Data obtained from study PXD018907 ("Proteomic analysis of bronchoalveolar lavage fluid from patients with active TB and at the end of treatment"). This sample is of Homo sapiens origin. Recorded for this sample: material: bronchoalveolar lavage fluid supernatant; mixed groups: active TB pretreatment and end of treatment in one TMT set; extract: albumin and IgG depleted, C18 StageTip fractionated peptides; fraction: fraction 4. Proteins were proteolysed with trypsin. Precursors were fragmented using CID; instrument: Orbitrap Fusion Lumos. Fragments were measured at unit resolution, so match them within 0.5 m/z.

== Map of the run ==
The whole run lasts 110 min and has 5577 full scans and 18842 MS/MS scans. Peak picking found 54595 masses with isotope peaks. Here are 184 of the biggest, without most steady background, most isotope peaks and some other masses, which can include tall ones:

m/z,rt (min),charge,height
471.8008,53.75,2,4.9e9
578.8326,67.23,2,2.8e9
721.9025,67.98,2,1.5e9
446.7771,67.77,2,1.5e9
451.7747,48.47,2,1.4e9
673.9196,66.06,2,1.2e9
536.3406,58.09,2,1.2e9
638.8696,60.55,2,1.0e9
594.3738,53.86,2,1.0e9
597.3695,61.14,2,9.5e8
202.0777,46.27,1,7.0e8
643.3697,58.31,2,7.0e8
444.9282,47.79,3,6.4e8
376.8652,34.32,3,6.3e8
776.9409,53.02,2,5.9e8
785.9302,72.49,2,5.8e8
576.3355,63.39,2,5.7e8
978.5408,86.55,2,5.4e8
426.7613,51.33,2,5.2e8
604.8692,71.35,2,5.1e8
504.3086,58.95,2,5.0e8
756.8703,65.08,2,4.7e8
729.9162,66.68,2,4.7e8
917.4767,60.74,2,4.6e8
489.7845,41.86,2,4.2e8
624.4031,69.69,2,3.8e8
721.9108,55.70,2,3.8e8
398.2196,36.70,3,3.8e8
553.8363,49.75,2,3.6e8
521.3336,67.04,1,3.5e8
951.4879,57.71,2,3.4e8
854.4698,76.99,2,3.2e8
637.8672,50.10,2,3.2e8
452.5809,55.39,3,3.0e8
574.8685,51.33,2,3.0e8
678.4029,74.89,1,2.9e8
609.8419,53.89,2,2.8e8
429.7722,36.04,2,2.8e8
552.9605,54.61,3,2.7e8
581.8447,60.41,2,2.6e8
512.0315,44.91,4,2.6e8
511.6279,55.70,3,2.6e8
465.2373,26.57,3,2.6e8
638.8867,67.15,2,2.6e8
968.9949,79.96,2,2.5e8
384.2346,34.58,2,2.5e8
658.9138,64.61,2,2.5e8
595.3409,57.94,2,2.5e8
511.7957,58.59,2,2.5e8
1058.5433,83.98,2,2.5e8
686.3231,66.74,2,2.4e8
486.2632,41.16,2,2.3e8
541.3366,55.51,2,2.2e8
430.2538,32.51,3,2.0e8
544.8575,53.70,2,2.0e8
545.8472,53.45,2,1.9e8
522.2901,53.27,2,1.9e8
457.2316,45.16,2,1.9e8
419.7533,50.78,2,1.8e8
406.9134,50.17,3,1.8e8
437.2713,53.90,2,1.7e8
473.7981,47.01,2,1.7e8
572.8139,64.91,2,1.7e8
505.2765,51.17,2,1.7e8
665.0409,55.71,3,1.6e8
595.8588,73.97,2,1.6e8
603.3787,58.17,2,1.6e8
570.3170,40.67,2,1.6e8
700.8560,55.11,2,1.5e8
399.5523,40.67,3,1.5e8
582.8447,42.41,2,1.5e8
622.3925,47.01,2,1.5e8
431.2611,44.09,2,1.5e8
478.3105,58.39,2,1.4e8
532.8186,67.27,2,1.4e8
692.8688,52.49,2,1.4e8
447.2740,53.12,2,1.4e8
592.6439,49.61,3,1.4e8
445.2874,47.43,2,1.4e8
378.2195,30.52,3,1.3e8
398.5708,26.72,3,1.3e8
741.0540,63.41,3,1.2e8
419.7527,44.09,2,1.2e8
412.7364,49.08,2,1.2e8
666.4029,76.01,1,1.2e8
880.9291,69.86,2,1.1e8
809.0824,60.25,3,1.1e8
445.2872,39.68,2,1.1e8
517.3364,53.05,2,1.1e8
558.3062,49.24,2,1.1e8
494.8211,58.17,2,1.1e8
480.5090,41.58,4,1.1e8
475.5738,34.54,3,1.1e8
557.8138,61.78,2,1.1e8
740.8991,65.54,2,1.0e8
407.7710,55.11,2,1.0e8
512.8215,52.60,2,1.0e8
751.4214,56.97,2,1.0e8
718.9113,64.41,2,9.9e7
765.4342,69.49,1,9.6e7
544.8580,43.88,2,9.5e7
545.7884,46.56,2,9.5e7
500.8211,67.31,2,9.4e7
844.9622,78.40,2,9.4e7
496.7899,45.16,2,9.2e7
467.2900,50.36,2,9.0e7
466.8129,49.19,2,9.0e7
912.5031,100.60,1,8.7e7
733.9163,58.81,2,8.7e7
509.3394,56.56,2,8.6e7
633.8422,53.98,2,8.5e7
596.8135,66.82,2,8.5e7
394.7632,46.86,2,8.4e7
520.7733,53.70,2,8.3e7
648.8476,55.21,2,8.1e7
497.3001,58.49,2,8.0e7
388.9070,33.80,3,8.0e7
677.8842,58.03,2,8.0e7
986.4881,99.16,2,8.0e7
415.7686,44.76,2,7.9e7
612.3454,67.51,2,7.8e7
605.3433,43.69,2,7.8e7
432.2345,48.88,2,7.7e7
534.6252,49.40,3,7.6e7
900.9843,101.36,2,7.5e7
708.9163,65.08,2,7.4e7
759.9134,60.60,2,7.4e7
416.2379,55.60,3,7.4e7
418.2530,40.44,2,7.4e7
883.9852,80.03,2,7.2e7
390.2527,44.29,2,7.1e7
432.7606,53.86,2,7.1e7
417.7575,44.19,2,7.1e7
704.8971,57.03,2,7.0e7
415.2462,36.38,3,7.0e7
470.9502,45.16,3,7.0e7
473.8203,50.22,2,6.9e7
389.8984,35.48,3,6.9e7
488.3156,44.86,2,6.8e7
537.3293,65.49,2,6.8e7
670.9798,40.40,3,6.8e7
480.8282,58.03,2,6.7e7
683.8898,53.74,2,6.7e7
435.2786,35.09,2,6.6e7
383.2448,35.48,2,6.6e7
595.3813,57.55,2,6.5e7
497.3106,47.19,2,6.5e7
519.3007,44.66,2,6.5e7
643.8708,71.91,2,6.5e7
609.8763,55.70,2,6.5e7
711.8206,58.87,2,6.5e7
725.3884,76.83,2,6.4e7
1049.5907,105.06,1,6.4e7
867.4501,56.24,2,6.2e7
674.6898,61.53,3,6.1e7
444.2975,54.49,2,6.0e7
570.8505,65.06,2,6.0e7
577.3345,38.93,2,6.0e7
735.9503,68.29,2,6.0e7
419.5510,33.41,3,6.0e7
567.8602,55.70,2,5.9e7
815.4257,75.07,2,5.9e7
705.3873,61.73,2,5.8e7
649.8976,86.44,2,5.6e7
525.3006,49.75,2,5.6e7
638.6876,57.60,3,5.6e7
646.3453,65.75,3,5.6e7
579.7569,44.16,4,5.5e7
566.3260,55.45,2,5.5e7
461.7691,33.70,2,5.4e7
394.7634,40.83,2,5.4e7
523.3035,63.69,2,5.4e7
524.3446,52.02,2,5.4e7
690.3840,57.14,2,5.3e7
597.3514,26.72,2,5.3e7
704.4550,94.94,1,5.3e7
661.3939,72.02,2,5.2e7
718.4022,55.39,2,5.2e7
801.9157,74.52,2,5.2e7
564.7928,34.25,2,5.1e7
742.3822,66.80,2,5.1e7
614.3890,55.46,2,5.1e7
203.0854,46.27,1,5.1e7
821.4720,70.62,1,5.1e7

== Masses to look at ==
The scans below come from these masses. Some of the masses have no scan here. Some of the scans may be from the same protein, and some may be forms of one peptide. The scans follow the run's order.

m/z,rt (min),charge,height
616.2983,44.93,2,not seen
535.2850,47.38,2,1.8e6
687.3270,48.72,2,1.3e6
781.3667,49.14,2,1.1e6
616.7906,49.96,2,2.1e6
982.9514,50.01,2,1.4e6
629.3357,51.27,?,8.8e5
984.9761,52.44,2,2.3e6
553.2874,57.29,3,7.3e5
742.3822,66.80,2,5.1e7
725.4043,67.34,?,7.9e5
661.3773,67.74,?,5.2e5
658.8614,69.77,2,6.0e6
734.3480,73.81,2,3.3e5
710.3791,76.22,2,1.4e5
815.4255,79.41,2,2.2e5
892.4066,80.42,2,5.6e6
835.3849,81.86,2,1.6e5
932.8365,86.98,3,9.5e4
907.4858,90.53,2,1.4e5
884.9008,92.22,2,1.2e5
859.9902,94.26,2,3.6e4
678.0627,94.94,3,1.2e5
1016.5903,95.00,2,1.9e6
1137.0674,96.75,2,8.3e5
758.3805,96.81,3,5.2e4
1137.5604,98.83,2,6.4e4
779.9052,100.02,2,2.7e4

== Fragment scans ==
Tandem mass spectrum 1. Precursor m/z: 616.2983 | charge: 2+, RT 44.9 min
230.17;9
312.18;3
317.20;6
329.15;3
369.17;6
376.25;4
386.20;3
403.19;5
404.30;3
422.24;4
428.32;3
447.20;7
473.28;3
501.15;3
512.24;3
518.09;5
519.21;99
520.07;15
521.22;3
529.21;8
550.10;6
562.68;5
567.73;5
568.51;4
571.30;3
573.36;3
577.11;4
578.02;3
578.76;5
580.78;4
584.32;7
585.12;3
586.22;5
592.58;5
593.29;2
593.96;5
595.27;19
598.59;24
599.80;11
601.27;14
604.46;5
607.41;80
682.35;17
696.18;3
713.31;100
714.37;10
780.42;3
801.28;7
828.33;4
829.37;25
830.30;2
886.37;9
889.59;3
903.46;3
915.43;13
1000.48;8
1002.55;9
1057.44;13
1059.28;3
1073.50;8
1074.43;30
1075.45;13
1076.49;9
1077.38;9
Ion assignments: 403.19 = y4, 713.31 = y6, 828.33 = y7, 915.43 = y8, 317.20 = b1, 519.21 = b3, 682.35 = b4, 829.37 = b5, 886.37 = b6, 1000.48 = b7, 1057.44 = b8, 329.15 = y3-NH3, 501.15 = b3-H2O, 376.25 = a2, 607.41 = prec-H2O++, 520.07 = b3 isotope, 714.37 = y6 isotope, 830.30 = b5 isotope
Candidate peptides:
1. (tmt)-SSDYFGNGR - very strong, 99%

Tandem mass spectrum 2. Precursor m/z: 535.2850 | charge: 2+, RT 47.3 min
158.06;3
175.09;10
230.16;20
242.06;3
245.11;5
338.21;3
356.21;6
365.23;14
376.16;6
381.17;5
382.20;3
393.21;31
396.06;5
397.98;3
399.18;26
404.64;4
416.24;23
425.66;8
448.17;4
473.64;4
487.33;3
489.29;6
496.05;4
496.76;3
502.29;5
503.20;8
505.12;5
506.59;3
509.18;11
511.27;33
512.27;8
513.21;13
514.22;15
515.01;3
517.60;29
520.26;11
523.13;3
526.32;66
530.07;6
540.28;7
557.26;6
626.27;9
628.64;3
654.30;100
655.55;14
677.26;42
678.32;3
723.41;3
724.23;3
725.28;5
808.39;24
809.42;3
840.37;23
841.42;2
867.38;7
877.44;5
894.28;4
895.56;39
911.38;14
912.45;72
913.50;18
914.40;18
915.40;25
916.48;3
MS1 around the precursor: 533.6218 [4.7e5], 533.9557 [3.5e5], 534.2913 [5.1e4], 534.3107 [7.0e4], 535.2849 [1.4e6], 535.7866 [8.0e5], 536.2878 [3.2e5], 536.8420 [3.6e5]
Ion assignments: 175.09 = y1, 416.24 = y4, 677.26 = y6, 393.21 = b1, 540.28 = b2, 654.30 = b3, 808.39 = b5, 895.56 = b6, 158.06 = y1-NH3, 245.11 = y2-NH3, 399.18 = y4-NH3, 513.21 = y5-NH3, 877.44 = b6-H2O, 365.23 = a1, 626.27 = a3, 723.41 = a4, 526.32 = prec-H2O++, 678.32 = y6 isotope, 809.42 = b5 isotope
Candidate peptides:
1. (tmt)-YFNPGSR - very strong, 98%

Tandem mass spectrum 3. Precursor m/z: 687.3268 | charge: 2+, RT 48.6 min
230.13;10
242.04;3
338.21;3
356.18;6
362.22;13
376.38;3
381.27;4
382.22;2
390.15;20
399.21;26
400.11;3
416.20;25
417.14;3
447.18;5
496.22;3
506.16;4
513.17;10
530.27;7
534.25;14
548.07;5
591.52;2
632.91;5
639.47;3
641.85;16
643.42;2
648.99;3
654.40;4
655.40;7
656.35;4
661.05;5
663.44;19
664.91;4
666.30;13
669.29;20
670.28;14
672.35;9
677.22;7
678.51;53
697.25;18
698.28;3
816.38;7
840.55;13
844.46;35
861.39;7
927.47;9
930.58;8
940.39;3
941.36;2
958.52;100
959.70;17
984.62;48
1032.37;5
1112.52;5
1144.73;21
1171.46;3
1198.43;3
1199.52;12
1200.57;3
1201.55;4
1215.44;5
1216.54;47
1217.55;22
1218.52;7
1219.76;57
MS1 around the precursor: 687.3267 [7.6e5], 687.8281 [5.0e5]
Relative to scan 2, this peptide measures about 304.08 Da heavier. Recurring here: scan 2's y4 and y6. Shifted by that mass: scan 2's b1 to 697.25 (b4 here), b2 to 844.46 (b5 here), b3 to 958.52 (b6 here), b5 to 1112.52 (b8 here), b6 to 1199.52 (b9 here).
Ion assignments: 416.20 = y4, 530.27 = y5, 677.22 = y6, 840.55 = y7, 927.47 = y8, 984.62 = y9, 390.15 = b1, 447.18 = b2, 534.25 = b3, 697.25 = b4, 844.46 = b5, 958.52 = b6, 1112.52 = b8, 1199.52 = b9, 399.21 = y4-NH3, 513.17 = y5-NH3, 940.39 = b6-H2O, 362.22 = a1, 506.16 = a3, 669.29 = a4, 816.38 = a5, 678.51 = prec-H2O++, 400.11 = y4-NH3 isotope, 417.14 = y4 isotope, 698.28 = b4 isotope, 959.70 = b6 isotope, 1200.57 = b9 isotope
Candidate peptides:
1. (tmt)-C(cam)GSYFNPGSR - very strong, 99%

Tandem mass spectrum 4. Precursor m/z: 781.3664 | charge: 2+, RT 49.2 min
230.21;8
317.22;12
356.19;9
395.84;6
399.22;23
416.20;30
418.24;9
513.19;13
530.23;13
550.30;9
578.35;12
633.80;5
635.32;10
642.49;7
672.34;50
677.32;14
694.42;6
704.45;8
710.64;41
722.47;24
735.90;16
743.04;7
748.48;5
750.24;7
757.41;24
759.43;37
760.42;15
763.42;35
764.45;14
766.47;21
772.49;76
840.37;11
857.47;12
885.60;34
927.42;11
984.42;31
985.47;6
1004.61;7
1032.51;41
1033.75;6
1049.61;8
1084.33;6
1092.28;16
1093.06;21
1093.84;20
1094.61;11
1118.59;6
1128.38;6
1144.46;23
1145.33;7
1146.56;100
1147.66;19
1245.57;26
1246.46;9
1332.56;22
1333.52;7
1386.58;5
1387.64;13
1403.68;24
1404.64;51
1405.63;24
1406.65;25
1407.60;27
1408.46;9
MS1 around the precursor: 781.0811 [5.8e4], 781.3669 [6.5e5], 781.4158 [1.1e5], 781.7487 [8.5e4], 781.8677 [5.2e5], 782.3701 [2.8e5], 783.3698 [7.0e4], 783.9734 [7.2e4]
Relative to scan 3, this peptide measures about 188.08 Da heavier. The peaks in common include that scan's y4, y5, y6, y7, y8 and y9. Moved by the same mass: that scan's b1 to 578.35 (b3 here), b2 to 635.32 (b4 here), b3 to 722.47 (b5 here), b4 to 885.60 (b6 here), b5 to 1032.51 (b7 here).
Ion assignments: 416.20 = y4, 530.23 = y5, 677.32 = y6, 840.37 = y7, 927.42 = y8, 984.42 = y9, 1144.46 = y10, 1245.57 = y11, 317.22 = b1, 418.24 = b2, 578.35 = b3, 635.32 = b4, 722.47 = b5, 885.60 = b6, 1032.51 = b7, 1146.56 = b8, 1387.64 = b11, 399.22 = y4-NH3, 513.19 = y5-NH3, 704.45 = b5-H2O, 1128.38 = b8-H2O, 550.30 = a3, 694.42 = a5, 857.47 = a6, 1004.61 = a7, 1118.59 = a8, 772.49 = prec-H2O++, 985.47 = y9 isotope, 1145.33 = y10 isotope, 1147.66 = b8 isotope, 1246.46 = y11 isotope
Candidate peptides:
1. (tmt)-STC(cam)GSYFNPGSR - very strong, 99%

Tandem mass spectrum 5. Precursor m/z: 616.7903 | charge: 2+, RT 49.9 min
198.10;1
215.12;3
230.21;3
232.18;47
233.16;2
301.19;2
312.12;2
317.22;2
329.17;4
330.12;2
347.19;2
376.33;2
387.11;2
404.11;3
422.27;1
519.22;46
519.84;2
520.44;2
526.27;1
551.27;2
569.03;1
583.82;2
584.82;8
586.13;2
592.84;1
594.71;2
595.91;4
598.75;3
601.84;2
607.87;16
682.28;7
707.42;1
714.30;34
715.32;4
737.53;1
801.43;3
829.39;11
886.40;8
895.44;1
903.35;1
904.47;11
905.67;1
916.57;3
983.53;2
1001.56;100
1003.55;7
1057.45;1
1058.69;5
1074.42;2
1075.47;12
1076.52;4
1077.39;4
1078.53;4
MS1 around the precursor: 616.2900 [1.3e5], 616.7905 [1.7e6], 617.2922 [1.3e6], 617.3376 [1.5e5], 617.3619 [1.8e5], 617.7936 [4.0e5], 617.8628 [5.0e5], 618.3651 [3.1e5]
Against scan 1, this peptide measures about 0.98 Da heavier. Recurring here: scan 1's b3, b4 and b6.
Ion assignments: 232.18 = y2, 347.19 = y3, 714.30 = y6, 916.57 = y8, 519.22 = b3, 682.28 = b4, 886.40 = b6, 1001.56 = b7, 1058.69 = b8, 215.12 = y2-NH3, 329.17 = y3-H2O, 801.43 = a5, 829.39 = y7 or b5, 607.87 = prec-H2O++, 715.32 = y6 isotope
Candidate peptides:
1. (tmt)-SSDYFGN(deam)GR - very strong, 99%

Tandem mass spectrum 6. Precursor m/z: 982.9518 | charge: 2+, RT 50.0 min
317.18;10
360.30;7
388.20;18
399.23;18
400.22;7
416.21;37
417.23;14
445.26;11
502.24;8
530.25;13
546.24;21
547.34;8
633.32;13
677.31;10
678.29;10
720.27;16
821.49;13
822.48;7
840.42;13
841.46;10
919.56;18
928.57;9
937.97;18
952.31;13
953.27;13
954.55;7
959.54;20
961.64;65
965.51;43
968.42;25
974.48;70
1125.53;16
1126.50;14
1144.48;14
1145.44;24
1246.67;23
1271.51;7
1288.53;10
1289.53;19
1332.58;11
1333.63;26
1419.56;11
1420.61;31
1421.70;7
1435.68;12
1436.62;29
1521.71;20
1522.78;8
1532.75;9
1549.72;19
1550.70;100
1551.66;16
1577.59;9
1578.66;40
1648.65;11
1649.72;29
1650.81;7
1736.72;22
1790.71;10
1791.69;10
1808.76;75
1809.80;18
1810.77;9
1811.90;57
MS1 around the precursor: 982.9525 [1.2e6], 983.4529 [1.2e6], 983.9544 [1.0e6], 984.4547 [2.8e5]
Relative to scan 4, the neutral mass is about 403.17 Da heavier. The peaks in common include that scan's b1, y4, y5, y6, y7 and y10. Moved by the same mass: that scan's b2 to 821.49 (b7 here), b5 to 1125.53 (b10 here), b6 to 1288.53 (b11 here), b7 to 1435.68 (b12 here), b8 to 1549.72 (b13 here).
Ion assignments: 416.21 = y4, 530.25 = y5, 677.31 = y6, 840.42 = y7, 1144.48 = y10, 1332.58 = y12, 1419.56 = y13, 1577.59 = y15, 1648.65 = y16, 317.18 = b1, 388.20 = b2, 445.26 = b3, 546.24 = b4, 633.32 = b5, 720.27 = b6, 821.49 = b7, 1125.53 = b10, 1288.53 = b11, 1435.68 = b12, 1549.72 = b13, 1790.71 = b16, 399.23 = y4-NH3, 1271.51 = b11-NH3, 1532.75 = b13-NH3, 360.30 = a2, 1521.71 = a13, 400.22 = y4-NH3 isotope, 547.34 = b4 isotope, 1791.69 = b16 isotope
Candidate peptides:
1. (tmt)-SAGTSSTC(cam)GSYFNPGSR - very strong, 99%

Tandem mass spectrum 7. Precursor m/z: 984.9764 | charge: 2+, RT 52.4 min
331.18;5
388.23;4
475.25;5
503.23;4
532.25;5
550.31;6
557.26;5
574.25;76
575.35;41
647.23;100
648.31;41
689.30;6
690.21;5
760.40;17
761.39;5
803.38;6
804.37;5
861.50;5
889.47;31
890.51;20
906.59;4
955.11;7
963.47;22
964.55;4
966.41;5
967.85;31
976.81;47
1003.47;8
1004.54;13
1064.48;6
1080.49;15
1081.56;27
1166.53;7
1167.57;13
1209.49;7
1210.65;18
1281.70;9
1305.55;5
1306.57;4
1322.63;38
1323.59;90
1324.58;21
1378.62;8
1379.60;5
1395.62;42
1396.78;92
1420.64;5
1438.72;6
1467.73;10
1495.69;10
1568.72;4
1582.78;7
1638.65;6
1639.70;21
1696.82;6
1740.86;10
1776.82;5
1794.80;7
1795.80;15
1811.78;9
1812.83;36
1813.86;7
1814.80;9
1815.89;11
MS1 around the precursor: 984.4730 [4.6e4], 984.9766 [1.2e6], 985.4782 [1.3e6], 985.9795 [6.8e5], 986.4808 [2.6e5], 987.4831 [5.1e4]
Ion assignments: 503.23 = y4, 574.25 = y5, 689.30 = y6, 803.38 = y7, 966.41 = y8, 1080.49 = y9, 1209.49 = y10, 1322.63 = y11, 1638.65 = y15, 331.18 = b1, 388.23 = b2, 475.25 = b3, 532.25 = b4, 647.23 = b5, 760.40 = b6, 889.47 = b7, 1003.47 = b8, 1166.53 = b9, 1395.62 = b11, 1794.80 = b15, 557.26 = y5-NH3, 1305.55 = y11-NH3, 1420.64 = y12-NH3, 1378.62 = b11-NH3, 1776.82 = b15-H2O, 861.50 = a7, 1438.72 = a12, 976.81 = prec-NH3++, 648.31 = b5 isotope, 761.39 = b6 isotope, 890.51 = b7 isotope, 1306.57 = y11-NH3 isotope, 1379.60 = b11-NH3 isotope
Candidate peptides:
1. (tmt)-TGSGDIENYNDATQVR - very strong, 99%

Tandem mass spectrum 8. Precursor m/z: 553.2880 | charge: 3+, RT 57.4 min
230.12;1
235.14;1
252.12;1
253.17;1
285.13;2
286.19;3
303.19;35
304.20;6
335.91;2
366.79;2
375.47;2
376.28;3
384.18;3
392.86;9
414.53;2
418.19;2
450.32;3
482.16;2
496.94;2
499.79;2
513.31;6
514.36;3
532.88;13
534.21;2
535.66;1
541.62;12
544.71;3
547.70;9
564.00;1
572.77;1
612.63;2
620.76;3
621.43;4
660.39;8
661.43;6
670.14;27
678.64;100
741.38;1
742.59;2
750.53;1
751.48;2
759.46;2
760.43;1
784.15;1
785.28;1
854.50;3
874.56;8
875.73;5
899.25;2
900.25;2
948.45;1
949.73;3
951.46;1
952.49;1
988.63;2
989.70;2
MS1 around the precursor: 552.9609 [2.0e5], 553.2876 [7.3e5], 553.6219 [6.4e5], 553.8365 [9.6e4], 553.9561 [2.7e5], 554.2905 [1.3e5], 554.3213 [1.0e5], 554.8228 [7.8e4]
Ion assignments: 303.19 = y2, 418.19 = y3, 392.86 = y6++, 899.25 = y7, 450.32 = y7++, 499.79 = y8++, 513.31 = b3, 660.39 = b4, 759.46 = b5, 874.56 = b6, 620.76 = b9++, 678.64 = b10++, 286.19 = y2-NH3, 547.70 = prec-H2O+++, 760.43 = b5 isotope, 875.73 = b6 isotope
Candidate peptides:
1. (tmt)-ALVFVDNHDN(deam)QR - very strong, 99%

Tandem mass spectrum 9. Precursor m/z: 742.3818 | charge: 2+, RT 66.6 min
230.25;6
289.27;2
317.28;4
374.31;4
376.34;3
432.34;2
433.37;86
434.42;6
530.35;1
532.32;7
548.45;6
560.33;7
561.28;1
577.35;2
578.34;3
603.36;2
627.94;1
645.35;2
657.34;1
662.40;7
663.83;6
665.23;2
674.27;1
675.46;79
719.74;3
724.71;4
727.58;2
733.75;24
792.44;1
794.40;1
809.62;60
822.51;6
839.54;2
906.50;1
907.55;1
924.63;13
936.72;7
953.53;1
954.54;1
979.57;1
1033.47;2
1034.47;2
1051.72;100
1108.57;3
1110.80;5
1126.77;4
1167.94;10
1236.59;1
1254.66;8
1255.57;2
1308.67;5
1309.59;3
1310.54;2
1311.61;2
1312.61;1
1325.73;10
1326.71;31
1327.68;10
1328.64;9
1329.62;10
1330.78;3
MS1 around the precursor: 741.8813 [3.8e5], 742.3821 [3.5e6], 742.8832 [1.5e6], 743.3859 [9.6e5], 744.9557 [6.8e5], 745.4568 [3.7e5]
Ion assignments: 376.34 = y1, 433.37 = y2, 548.45 = y3, 662.40 = y4, 809.62 = y5, 924.63 = y6, 1110.80 = y7, 1167.94 = y8, 317.28 = b1, 374.31 = b2, 560.33 = b3, 675.46 = b4, 822.51 = b5, 936.72 = b6, 1051.72 = b7, 1108.57 = b8, 1033.47 = b7-H2O, 1034.47 = b7-NH3, 532.32 = a3, 733.75 = prec-H2O++, 434.42 = y2 isotope, 561.28 = b3 isotope
Candidate peptides:
1. (tmt)-SGWDFNDGK(tmt) - very strong, 99%

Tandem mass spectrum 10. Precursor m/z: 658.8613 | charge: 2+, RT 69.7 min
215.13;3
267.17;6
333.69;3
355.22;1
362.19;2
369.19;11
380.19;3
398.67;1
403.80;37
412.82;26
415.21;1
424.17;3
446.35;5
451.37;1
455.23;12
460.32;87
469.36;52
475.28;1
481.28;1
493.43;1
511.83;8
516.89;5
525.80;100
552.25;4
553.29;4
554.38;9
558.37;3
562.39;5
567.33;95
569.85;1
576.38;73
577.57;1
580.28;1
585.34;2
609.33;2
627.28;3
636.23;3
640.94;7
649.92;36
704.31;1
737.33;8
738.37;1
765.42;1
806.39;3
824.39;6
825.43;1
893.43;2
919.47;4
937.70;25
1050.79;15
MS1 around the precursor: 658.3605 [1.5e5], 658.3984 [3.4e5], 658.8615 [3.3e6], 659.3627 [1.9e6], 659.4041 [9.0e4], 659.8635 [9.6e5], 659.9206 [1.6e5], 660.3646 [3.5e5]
Ion assignments: 267.17 = y2, 380.19 = y3, 424.17 = b2, 552.25 = b4, 333.69 = b6++, 737.33 = b7, 369.19 = b7++, 824.39 = b8, 412.82 = b8++, 937.70 = b9, 469.36 = b9++, 1050.79 = b10, 525.80 = b10++, 576.38 = b11++, 362.19 = y3-H2O, 562.39 = y5-H2O, 806.39 = b8-H2O, 919.47 = b9-H2O, 649.92 = prec-H2O++, 738.37 = b7 isotope, 825.43 = b8 isotope
Candidate peptides:
1. (tmt)-GHGAGGASILTF - very strong, 99%

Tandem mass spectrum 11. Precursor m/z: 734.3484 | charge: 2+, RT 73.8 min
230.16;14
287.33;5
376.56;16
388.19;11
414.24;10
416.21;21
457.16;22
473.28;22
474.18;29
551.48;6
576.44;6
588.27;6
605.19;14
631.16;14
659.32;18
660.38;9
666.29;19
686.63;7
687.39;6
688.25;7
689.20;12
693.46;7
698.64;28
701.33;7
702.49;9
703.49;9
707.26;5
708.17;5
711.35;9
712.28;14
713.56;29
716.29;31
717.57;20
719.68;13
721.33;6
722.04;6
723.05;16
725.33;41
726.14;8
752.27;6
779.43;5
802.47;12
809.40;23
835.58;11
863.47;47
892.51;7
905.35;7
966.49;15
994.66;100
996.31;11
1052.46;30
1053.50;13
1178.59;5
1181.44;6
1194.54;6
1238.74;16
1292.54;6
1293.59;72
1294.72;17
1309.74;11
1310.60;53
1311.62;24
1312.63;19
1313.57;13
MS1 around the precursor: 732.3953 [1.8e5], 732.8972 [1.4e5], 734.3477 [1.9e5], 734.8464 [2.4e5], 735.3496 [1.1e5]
Ion assignments: 474.18 = y4, 605.19 = y5, 752.27 = y6, 809.40 = y7, 1052.46 = y9, 1181.44 = y10, 287.33 = b1, 416.21 = b2, 473.28 = b3, 659.32 = b4, 716.29 = b5, 863.47 = b6, 994.66 = b7, 1178.59 = b9, 1293.59 = b10, 457.16 = y4-NH3, 588.27 = y5-NH3, 388.19 = a2, 966.49 = a7, 725.33 = prec-H2O++, 660.38 = b4 isotope, 1053.50 = y9 isotope, 1294.72 = b10 isotope
Candidate peptides:
1. (tmt)-GEGWGFMPSDR - very strong, 99%

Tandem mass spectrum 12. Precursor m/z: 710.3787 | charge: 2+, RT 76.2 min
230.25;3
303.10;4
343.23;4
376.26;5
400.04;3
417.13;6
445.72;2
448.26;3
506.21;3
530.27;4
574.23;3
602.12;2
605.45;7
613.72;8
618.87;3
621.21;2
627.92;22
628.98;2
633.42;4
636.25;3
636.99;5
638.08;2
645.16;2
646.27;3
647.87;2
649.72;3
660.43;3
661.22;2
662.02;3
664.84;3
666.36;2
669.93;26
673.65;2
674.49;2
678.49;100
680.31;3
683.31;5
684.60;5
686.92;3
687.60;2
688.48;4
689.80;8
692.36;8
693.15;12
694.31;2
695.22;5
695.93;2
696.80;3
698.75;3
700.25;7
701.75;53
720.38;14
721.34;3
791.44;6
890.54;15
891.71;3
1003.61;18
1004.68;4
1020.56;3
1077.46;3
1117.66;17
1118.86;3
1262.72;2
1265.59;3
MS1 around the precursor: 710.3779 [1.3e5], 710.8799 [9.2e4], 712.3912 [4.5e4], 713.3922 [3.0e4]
Ion assignments: 303.10 = y2, 417.13 = y3, 530.27 = y4, 700.25 = y6, 1077.46 = y9, 343.23 = b1, 605.45 = b3, 720.38 = b4, 791.44 = b5, 890.54 = b6, 1003.61 = b7, 1117.66 = b8, 627.92 = b9++, 683.31 = y6-NH3, 692.36 = a4, 701.75 = prec-H2O++, 721.34 = b4 isotope, 891.71 = b6 isotope, 1004.68 = b7 isotope
Candidate peptides:
1. (tmt)-IYVDAVINHM(ox) - very strong, 99%

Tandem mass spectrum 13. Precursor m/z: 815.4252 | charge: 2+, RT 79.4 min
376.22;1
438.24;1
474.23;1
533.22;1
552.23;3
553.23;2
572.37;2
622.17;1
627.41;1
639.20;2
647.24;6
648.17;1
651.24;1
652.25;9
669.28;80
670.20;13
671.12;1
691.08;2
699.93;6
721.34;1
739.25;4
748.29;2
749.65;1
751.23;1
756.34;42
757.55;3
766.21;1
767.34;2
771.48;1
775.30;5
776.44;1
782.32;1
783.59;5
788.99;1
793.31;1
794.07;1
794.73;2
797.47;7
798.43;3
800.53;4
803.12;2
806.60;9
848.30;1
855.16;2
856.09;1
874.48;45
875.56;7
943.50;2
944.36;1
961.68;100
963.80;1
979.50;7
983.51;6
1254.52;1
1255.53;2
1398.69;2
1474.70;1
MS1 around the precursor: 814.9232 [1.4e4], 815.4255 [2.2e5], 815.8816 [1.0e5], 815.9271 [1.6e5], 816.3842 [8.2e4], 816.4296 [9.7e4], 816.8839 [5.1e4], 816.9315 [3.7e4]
Ion assignments: 572.37 = y5, 669.28 = y6, 756.34 = y7, 983.51 = y9, 647.24 = b5, 775.30 = b6, 874.48 = b7, 961.68 = b8, 652.25 = y6-NH3, 739.25 = y7-NH3, 943.50 = b8-H2O, 806.60 = prec-H2O++, 648.17 = b5 isotope, 670.20 = y6 isotope, 776.44 = b6 isotope, 875.56 = b7 isotope, 944.36 = b8-H2O isotope
Candidate peptides:
1. (tmt)-GFGGVQVSPPNENV - strong, 90%

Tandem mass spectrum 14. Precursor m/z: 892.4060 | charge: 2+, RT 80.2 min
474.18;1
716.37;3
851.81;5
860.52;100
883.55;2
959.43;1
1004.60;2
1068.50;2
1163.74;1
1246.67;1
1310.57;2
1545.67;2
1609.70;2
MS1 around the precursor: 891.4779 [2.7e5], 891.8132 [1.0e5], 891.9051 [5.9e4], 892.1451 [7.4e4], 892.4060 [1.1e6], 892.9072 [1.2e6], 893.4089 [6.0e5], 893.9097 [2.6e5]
Against scan 11, this peptide measures about 316.12 Da heavier. The peaks in common include scan 11's y4. Moved by the same mass: that scan's b7 to 1310.57 (b9 here), b10 to 1609.70 (b12 here), y6 to 1068.50 (y9 here).
Ion assignments: 474.18 = y4, 1068.50 = y9, 716.37 = b4, 959.43 = b6, 1310.57 = b9, 1609.70 = b12, 883.55 = prec-H2O++
Candidate peptides:
1. (tmt)-NWGEGWGFM(ox)PSDR - strong, 90%

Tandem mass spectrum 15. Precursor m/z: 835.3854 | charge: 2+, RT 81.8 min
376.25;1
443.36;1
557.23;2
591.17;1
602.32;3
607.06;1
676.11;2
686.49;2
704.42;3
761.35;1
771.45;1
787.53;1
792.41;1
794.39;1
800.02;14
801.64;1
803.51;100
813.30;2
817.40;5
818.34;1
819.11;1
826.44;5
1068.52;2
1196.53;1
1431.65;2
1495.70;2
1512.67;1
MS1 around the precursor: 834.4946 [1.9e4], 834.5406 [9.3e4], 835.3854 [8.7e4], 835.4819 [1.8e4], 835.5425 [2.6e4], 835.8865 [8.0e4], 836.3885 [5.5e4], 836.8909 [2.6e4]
Against scan 14, this peptide measures about 114.04 Da lighter. Shifted by that mass: that scan's b4 to 602.32 (b3 here), b9 to 1196.53 (b8 here), b12 to 1495.70 (b11 here).
Ion assignments: 602.32 = b3, 1196.53 = b8, 1495.70 = b11, 817.40 = a5, 826.44 = prec-H2O++
Candidate peptides:
1. (tmt)-WGEGWGFM(ox)PSDR - weak, 55%
2. (tmt)-WGEGW(ox)GFMPSDR - very weak, 10%
Too few site-determining ions to place the modification firmly.

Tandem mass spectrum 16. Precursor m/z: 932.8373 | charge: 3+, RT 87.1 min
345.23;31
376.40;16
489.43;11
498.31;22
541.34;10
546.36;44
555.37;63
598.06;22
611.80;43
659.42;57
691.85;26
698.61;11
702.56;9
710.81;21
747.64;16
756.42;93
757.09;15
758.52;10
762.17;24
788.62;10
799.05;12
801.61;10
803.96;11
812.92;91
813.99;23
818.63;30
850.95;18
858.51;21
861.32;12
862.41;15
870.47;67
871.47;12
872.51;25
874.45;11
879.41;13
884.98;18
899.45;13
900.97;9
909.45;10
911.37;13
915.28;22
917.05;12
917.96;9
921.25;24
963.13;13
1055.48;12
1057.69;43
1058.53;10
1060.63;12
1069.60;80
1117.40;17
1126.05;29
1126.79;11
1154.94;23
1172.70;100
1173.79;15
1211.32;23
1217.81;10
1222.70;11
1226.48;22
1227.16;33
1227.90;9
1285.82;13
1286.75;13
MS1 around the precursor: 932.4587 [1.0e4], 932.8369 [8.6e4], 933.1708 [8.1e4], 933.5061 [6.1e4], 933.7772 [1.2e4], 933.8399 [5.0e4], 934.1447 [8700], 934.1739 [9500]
Ion assignments: 376.40 = y1, 489.43 = y2, 546.36 = y3, 659.42 = y4, 758.52 = y5, 872.51 = y6, 1057.69 = y8, 1172.70 = y9, 1285.82 = y10, 345.23 = b1, 858.51 = b6, 555.37 = b8++, 1222.70 = b9, 611.80 = b9++, 691.85 = b10++, 756.42 = b11++, 812.92 = b12++, 870.47 = b13++, 963.13 = b15++, 1069.60 = b17++, 1126.05 = b18++, 1211.32 = b20++, 803.96 = b12-H2O++, 1060.63 = b17-H2O++, 498.31 = b3-NH3 or b7++, 1058.53 = y8 isotope, 1173.79 = y9 isotope
Candidate peptides:
1. (tmt)-N(deam)GLLTEHNIC(cam)EIN(deam)GQNVIGLK(tmt) - strong, 90%

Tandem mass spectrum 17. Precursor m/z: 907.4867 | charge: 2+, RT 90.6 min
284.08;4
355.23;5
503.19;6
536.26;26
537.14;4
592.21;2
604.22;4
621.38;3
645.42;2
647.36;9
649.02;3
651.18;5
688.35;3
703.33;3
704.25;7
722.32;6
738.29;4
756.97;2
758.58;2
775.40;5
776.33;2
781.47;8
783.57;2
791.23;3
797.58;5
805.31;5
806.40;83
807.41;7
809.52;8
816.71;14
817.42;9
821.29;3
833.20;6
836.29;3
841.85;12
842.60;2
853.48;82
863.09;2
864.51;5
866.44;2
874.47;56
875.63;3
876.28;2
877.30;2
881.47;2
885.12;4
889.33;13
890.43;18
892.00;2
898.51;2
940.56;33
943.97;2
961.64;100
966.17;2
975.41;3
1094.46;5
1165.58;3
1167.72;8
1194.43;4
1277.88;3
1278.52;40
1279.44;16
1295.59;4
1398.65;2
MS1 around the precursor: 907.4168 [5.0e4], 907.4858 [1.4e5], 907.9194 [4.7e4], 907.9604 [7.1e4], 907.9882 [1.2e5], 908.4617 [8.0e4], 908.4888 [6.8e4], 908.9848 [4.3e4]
Against scan 13, the neutral mass is about 184.12 Da heavier. The peaks in common include scan 13's b5, b6, b7 and b8. Moved by the same mass: that scan's y6 to 853.48 (y8 here), y7 to 940.56 (y9 here), y9 to 1167.72 (y11 here).
Ion assignments: 853.48 = y8, 940.56 = y9, 1167.72 = y11, 647.36 = b5, 775.40 = b6, 874.47 = b7, 961.64 = b8, 1398.65 = b12, 758.58 = b6-NH3, 898.51 = prec-H2O++, 776.33 = b6 isotope, 875.63 = b7 isotope
Candidate peptides:
1. (tmt)-GFGGVQVSPPNENVAI - strong, 85%

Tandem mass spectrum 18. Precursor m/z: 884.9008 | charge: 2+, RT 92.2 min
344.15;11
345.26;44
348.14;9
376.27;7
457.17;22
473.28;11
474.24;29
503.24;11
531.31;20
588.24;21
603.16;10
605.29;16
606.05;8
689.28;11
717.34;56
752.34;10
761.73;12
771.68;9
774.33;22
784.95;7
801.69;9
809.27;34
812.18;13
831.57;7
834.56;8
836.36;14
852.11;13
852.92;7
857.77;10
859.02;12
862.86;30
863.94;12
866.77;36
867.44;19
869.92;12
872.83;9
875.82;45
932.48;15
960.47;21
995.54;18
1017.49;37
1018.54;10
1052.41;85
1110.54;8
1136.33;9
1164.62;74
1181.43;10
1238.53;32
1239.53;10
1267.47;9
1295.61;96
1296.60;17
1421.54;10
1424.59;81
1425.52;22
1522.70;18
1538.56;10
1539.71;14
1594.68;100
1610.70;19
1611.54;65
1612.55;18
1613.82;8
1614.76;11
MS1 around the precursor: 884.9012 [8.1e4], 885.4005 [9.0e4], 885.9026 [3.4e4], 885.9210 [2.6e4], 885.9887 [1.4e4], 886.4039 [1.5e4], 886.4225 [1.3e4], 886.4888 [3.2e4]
Compared with scan 14, this peptide measures about 15.01 Da lighter. The peaks in common include scan 14's y4. Shifted by that mass: scan 14's b9 to 1295.61, b12 to 1594.68.
Ion assignments: 474.24 = y4, 605.29 = y5, 752.34 = y6, 809.27 = y7, 995.54 = y8, 1052.41 = y9, 1181.43 = y10, 1238.53 = y11, 1424.59 = y12, 345.26 = b1, 531.31 = b2, 717.34 = b4, 774.33 = b5, 960.47 = b6, 1017.49 = b7, 1164.62 = b8, 1295.61 = b9, 1594.68 = b12, 457.17 = y4-NH3, 503.24 = a2, 689.28 = a4, 932.48 = a6, 588.24 = b3 or y5-NH3, 875.82 = prec-H2O++, 1018.54 = b7 isotope, 1239.53 = y11 isotope, 1296.60 = b9 isotope, 1425.52 = y12 isotope
Candidate peptides:
1. (tmt)-N(deam)WGEGWGFMPSDR - very strong, 99%

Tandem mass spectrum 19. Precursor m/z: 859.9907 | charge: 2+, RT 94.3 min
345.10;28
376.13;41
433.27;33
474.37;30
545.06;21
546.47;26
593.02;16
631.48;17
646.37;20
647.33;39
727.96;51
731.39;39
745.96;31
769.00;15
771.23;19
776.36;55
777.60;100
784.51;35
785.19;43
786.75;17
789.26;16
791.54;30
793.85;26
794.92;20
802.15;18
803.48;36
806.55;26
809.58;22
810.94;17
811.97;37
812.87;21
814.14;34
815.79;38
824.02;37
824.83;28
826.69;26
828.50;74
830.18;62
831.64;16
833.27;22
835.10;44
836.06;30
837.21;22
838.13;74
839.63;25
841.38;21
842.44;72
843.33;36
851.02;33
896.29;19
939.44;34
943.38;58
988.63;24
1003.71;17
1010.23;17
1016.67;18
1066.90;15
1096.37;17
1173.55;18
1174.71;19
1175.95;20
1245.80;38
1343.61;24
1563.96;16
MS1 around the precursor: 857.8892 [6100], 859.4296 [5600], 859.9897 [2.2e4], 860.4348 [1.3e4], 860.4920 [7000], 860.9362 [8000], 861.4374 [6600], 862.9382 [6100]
Ion assignments: 376.13 = y1, 433.27 = y2, 546.47 = y3, 647.33 = y4, 776.36 = y5, 988.63 = y7, 1174.71 = y8, 1245.80 = y9, 345.10 = b1, 474.37 = b2, 545.06 = b3, 731.39 = b4, 830.18 = b5, 943.38 = b6, 1173.55 = b8, 1343.61 = b10, 851.02 = prec-H2O++
Candidate peptides:
1. (tmt)-DEAWVLETIGK(tmt) - very strong, 99%

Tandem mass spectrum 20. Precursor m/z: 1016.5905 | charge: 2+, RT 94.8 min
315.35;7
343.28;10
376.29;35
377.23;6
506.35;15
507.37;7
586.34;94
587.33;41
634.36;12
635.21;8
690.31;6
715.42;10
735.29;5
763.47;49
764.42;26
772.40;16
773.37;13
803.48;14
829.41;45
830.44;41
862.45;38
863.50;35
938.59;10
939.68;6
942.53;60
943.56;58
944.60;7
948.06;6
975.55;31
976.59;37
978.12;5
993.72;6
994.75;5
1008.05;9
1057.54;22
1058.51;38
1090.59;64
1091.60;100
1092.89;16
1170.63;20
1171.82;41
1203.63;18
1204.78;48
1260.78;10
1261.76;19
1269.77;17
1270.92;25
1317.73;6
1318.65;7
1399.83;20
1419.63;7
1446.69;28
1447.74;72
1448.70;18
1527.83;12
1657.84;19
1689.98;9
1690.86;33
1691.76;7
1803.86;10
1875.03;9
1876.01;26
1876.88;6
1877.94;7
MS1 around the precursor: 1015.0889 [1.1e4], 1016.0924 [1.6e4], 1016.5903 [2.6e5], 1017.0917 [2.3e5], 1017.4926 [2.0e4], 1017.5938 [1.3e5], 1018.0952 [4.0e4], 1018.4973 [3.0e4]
Ion assignments: 376.29 = y1, 586.34 = y3, 715.42 = y4, 772.40 = y5, 829.41 = y6, 942.53 = y7, 1057.54 = y8, 1170.63 = y9, 1269.77 = y10, 1689.98 = y13, 343.28 = b1, 506.35 = b2, 634.36 = b3, 763.47 = b4, 862.45 = b5, 975.55 = b6, 1090.59 = b7, 1203.63 = b8, 1260.78 = b9, 1317.73 = b10, 1446.69 = b11, 315.35 = a1, 735.29 = a4, 377.23 = y1 isotope, 507.37 = b2 isotope, 587.33 = y3 isotope, 764.42 = b4 isotope
Candidate peptides:
1. (tmt)-IYQEVIDLGGEPIK(tmt) - very strong, 99%

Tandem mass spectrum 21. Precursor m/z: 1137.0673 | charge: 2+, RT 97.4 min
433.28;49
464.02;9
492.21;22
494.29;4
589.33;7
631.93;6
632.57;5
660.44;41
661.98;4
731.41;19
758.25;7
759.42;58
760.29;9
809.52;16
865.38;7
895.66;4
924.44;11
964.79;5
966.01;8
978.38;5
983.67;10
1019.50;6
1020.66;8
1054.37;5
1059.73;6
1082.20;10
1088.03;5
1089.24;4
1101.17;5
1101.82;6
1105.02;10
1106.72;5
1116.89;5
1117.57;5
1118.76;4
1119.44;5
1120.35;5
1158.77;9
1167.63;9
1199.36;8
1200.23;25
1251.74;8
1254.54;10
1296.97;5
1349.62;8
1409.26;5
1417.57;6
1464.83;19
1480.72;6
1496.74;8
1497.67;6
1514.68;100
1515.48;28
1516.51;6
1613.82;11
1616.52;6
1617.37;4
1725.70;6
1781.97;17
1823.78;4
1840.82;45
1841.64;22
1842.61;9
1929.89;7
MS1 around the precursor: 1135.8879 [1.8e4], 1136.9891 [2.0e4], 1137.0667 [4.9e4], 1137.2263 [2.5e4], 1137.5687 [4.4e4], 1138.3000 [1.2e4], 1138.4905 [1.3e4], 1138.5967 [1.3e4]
Compared with scan 9, the neutral mass is about 789.37 Da heavier. Recurring here: that scan's y2, y5, y6 and y8. Shifted by that mass: scan 9's b1 to 1106.72 (b8 here), b3 to 1349.62 (b10 here), b4 to 1464.83 (b11 here), b6 to 1725.70 (b13 here), b7 to 1840.82 (b14 here).
Ion assignments: 433.28 = y2, 809.52 = y5, 924.44 = y6, 1167.63 = y8, 1254.54 = y9, 1417.57 = y10, 1514.68 = y11, 1613.82 = y12, 1781.97 = y14, 492.21 = b2, 589.33 = b3, 660.44 = b4, 759.42 = b5, 1019.50 = b7, 1106.72 = b8, 1349.62 = b10, 1464.83 = b11, 1725.70 = b13, 1840.82 = b14, 1496.74 = y11-H2O, 1823.78 = b14-NH3, 731.41 = a5, 760.29 = b5 isotope, 1515.48 = y11 isotope, 1841.64 = b14 isotope
Candidate peptides:
1. (tmt)-DFPAVPYSGWDFNDGK(tmt) - very strong, 99%

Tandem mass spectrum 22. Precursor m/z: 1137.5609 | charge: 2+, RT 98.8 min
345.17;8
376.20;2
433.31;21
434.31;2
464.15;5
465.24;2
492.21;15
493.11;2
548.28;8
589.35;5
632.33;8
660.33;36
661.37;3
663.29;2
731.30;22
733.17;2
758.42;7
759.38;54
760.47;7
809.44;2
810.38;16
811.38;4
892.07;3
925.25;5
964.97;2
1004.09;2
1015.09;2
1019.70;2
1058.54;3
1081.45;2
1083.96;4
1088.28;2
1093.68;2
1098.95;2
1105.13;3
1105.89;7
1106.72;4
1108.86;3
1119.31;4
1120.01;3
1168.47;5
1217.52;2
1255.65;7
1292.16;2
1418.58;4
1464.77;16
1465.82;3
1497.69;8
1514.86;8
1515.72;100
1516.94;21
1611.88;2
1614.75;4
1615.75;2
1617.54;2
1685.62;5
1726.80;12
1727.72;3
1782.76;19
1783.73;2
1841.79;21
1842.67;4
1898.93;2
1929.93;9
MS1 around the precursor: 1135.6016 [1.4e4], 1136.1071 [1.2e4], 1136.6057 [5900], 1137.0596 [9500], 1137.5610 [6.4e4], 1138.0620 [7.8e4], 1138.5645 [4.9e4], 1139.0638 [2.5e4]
Compared with scan 21, the neutral mass is about 0.99 Da heavier. Recurring here: scan 21's b2, b3, b4, b5, b11 and y2.
Ion assignments: 376.20 = y1, 433.31 = y2, 548.28 = y3, 663.29 = y4, 810.38 = y5, 1168.47 = y8, 1255.65 = y9, 1418.58 = y10, 1515.72 = y11, 758.42 = y11++, 1614.75 = y12, 1782.76 = y14, 892.07 = y14++, 1929.93 = y15, 345.17 = b1, 492.21 = b2, 589.35 = b3, 660.33 = b4, 759.38 = b5, 1464.77 = b11, 1726.80 = b13, 1841.79 = b14, 1497.69 = y11-H2O, 464.15 = a2, 632.33 = a4, 731.30 = a5, 434.31 = y2 isotope, 493.11 = b2 isotope, 661.37 = b4 isotope, 760.47 = b5 isotope, 811.38 = y5 isotope, 1465.82 = b11 isotope, 1615.75 = y12 isotope, 1727.72 = b13 isotope, 1783.73 = y14 isotope, 1842.67 = b14 isotope
Candidate peptides:
1. (tmt)-DFPAVPYSGWDFN(deam)DGK(tmt) - very strong, 99%

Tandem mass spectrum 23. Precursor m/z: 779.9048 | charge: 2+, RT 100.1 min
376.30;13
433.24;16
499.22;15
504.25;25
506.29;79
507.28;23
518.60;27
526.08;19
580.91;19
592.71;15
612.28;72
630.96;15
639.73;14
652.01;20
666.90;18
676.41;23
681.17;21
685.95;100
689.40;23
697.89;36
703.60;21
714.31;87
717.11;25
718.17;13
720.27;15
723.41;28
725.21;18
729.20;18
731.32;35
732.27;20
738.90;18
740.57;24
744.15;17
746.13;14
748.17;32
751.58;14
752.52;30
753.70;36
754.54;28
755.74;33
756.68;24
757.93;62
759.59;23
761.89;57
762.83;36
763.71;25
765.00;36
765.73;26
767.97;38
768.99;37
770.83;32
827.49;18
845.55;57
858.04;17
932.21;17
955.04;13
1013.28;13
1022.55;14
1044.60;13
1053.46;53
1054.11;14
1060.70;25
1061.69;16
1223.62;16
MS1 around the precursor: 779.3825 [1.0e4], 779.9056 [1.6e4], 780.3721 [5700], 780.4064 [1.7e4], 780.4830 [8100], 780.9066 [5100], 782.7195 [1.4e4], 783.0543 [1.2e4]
Ion assignments: 499.22 = y4, 714.31 = y6, 1053.46 = y9, 506.29 = b2, 845.55 = b5, 1060.70 = b7, 1223.62 = b8, 827.49 = y7 or b5-H2O, 770.83 = prec-H2O++, 507.28 = b2 isotope, 1061.69 = b7 isotope
Candidate peptides:
1. (tmt)-LYPELSQYM(ox)GL - very strong, 99%

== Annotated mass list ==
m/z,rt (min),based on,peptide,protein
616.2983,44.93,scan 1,(tmt)-SSDYFGNGR,AMY1A (or a close relative)
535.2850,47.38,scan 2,(tmt)-YFNPGSR,AMY1A (or a close relative)
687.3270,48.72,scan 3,(tmt)-C(cam)GSYFNPGSR,AMY1A (or a close relative)
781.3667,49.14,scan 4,(tmt)-STC(cam)GSYFNPGSR,AMY1A (or a close relative)
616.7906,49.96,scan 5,(tmt)-SSDYFGN(deam)GR,AMY1A (or a close relative)
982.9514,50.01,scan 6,(tmt)-SAGTSSTC(cam)GSYFNPGSR,AMY1A (or a close relative)
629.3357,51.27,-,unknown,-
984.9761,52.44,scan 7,(tmt)-TGSGDIENYNDATQVR,AMY1A (or a close relative)
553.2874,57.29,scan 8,(tmt)-ALVFVDNHDN(deam)QR,AMY1A (or a close relative)
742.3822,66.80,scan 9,(tmt)-SGWDFNDGK(tmt),AMY1A (or a close relative)
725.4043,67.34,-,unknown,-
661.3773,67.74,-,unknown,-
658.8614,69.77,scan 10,(tmt)-GHGAGGASILTF,AMY1A (or a close relative)
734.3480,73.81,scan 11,(tmt)-GEGWGFMPSDR,AMY1A (or a close relative)
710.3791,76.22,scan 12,(tmt)-IYVDAVINHM(ox),AMY1A (or a close relative)
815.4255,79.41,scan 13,(tmt)-GFGGVQVSPPNENV,AMY1A (or a close relative)
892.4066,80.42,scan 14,(tmt)-NWGEGWGFM(ox)PSDR,AMY1A (or a close relative)
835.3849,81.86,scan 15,(tmt)-WGEGWGFM(ox)PSDR (uncertain),"AMY1A (or a close relative), if the peptide is right"
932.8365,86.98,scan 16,(tmt)-N(deam)GLLTEHNIC(cam)EIN(deam)GQNVIGLK(tmt),SDCBP
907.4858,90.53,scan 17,(tmt)-GFGGVQVSPPNENVAI,AMY1A (or a close relative)
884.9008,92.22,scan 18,(tmt)-N(deam)WGEGWGFMPSDR,AMY1A (or a close relative)
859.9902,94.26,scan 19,(tmt)-DEAWVLETIGK(tmt),SCRN1
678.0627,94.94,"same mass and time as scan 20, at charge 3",(tmt)-IYQEVIDLGGEPIK(tmt),AMY1A (or a close relative)
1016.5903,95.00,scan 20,(tmt)-IYQEVIDLGGEPIK(tmt),AMY1A (or a close relative)
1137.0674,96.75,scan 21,(tmt)-DFPAVPYSGWDFNDGK(tmt),AMY1A (or a close relative)
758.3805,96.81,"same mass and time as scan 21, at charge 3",(tmt)-DFPAVPYSGWDFNDGK(tmt),AMY1A (or a close relative)
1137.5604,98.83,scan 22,(tmt)-DFPAVPYSGWDFN(deam)DGK(tmt),AMY1A (or a close relative)
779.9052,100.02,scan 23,(tmt)-LYPELSQYM(ox)GL,SDCBP

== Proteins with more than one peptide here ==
- Scans 1, 2, 3, 4, 5, 6, 7, 8, 9, 10, 11, 12, 13, 14, 17, 18, 20, 21 and 22: 16 peptides of Alpha-amylase 1A (AMY1A, P0DUB6). These scans cover residues 51-66, 108-117, 123-155, 158-173, 245-267 and 294-330 of its 511 residues. Each could also come from a close relative. Scan 15 may belong here too.
- Scans 16 and 23: 2 peptides of Syntenin-1 (SDCBP, O00560). These scans cover residues 49-59 and 230-250 of its 298 residues.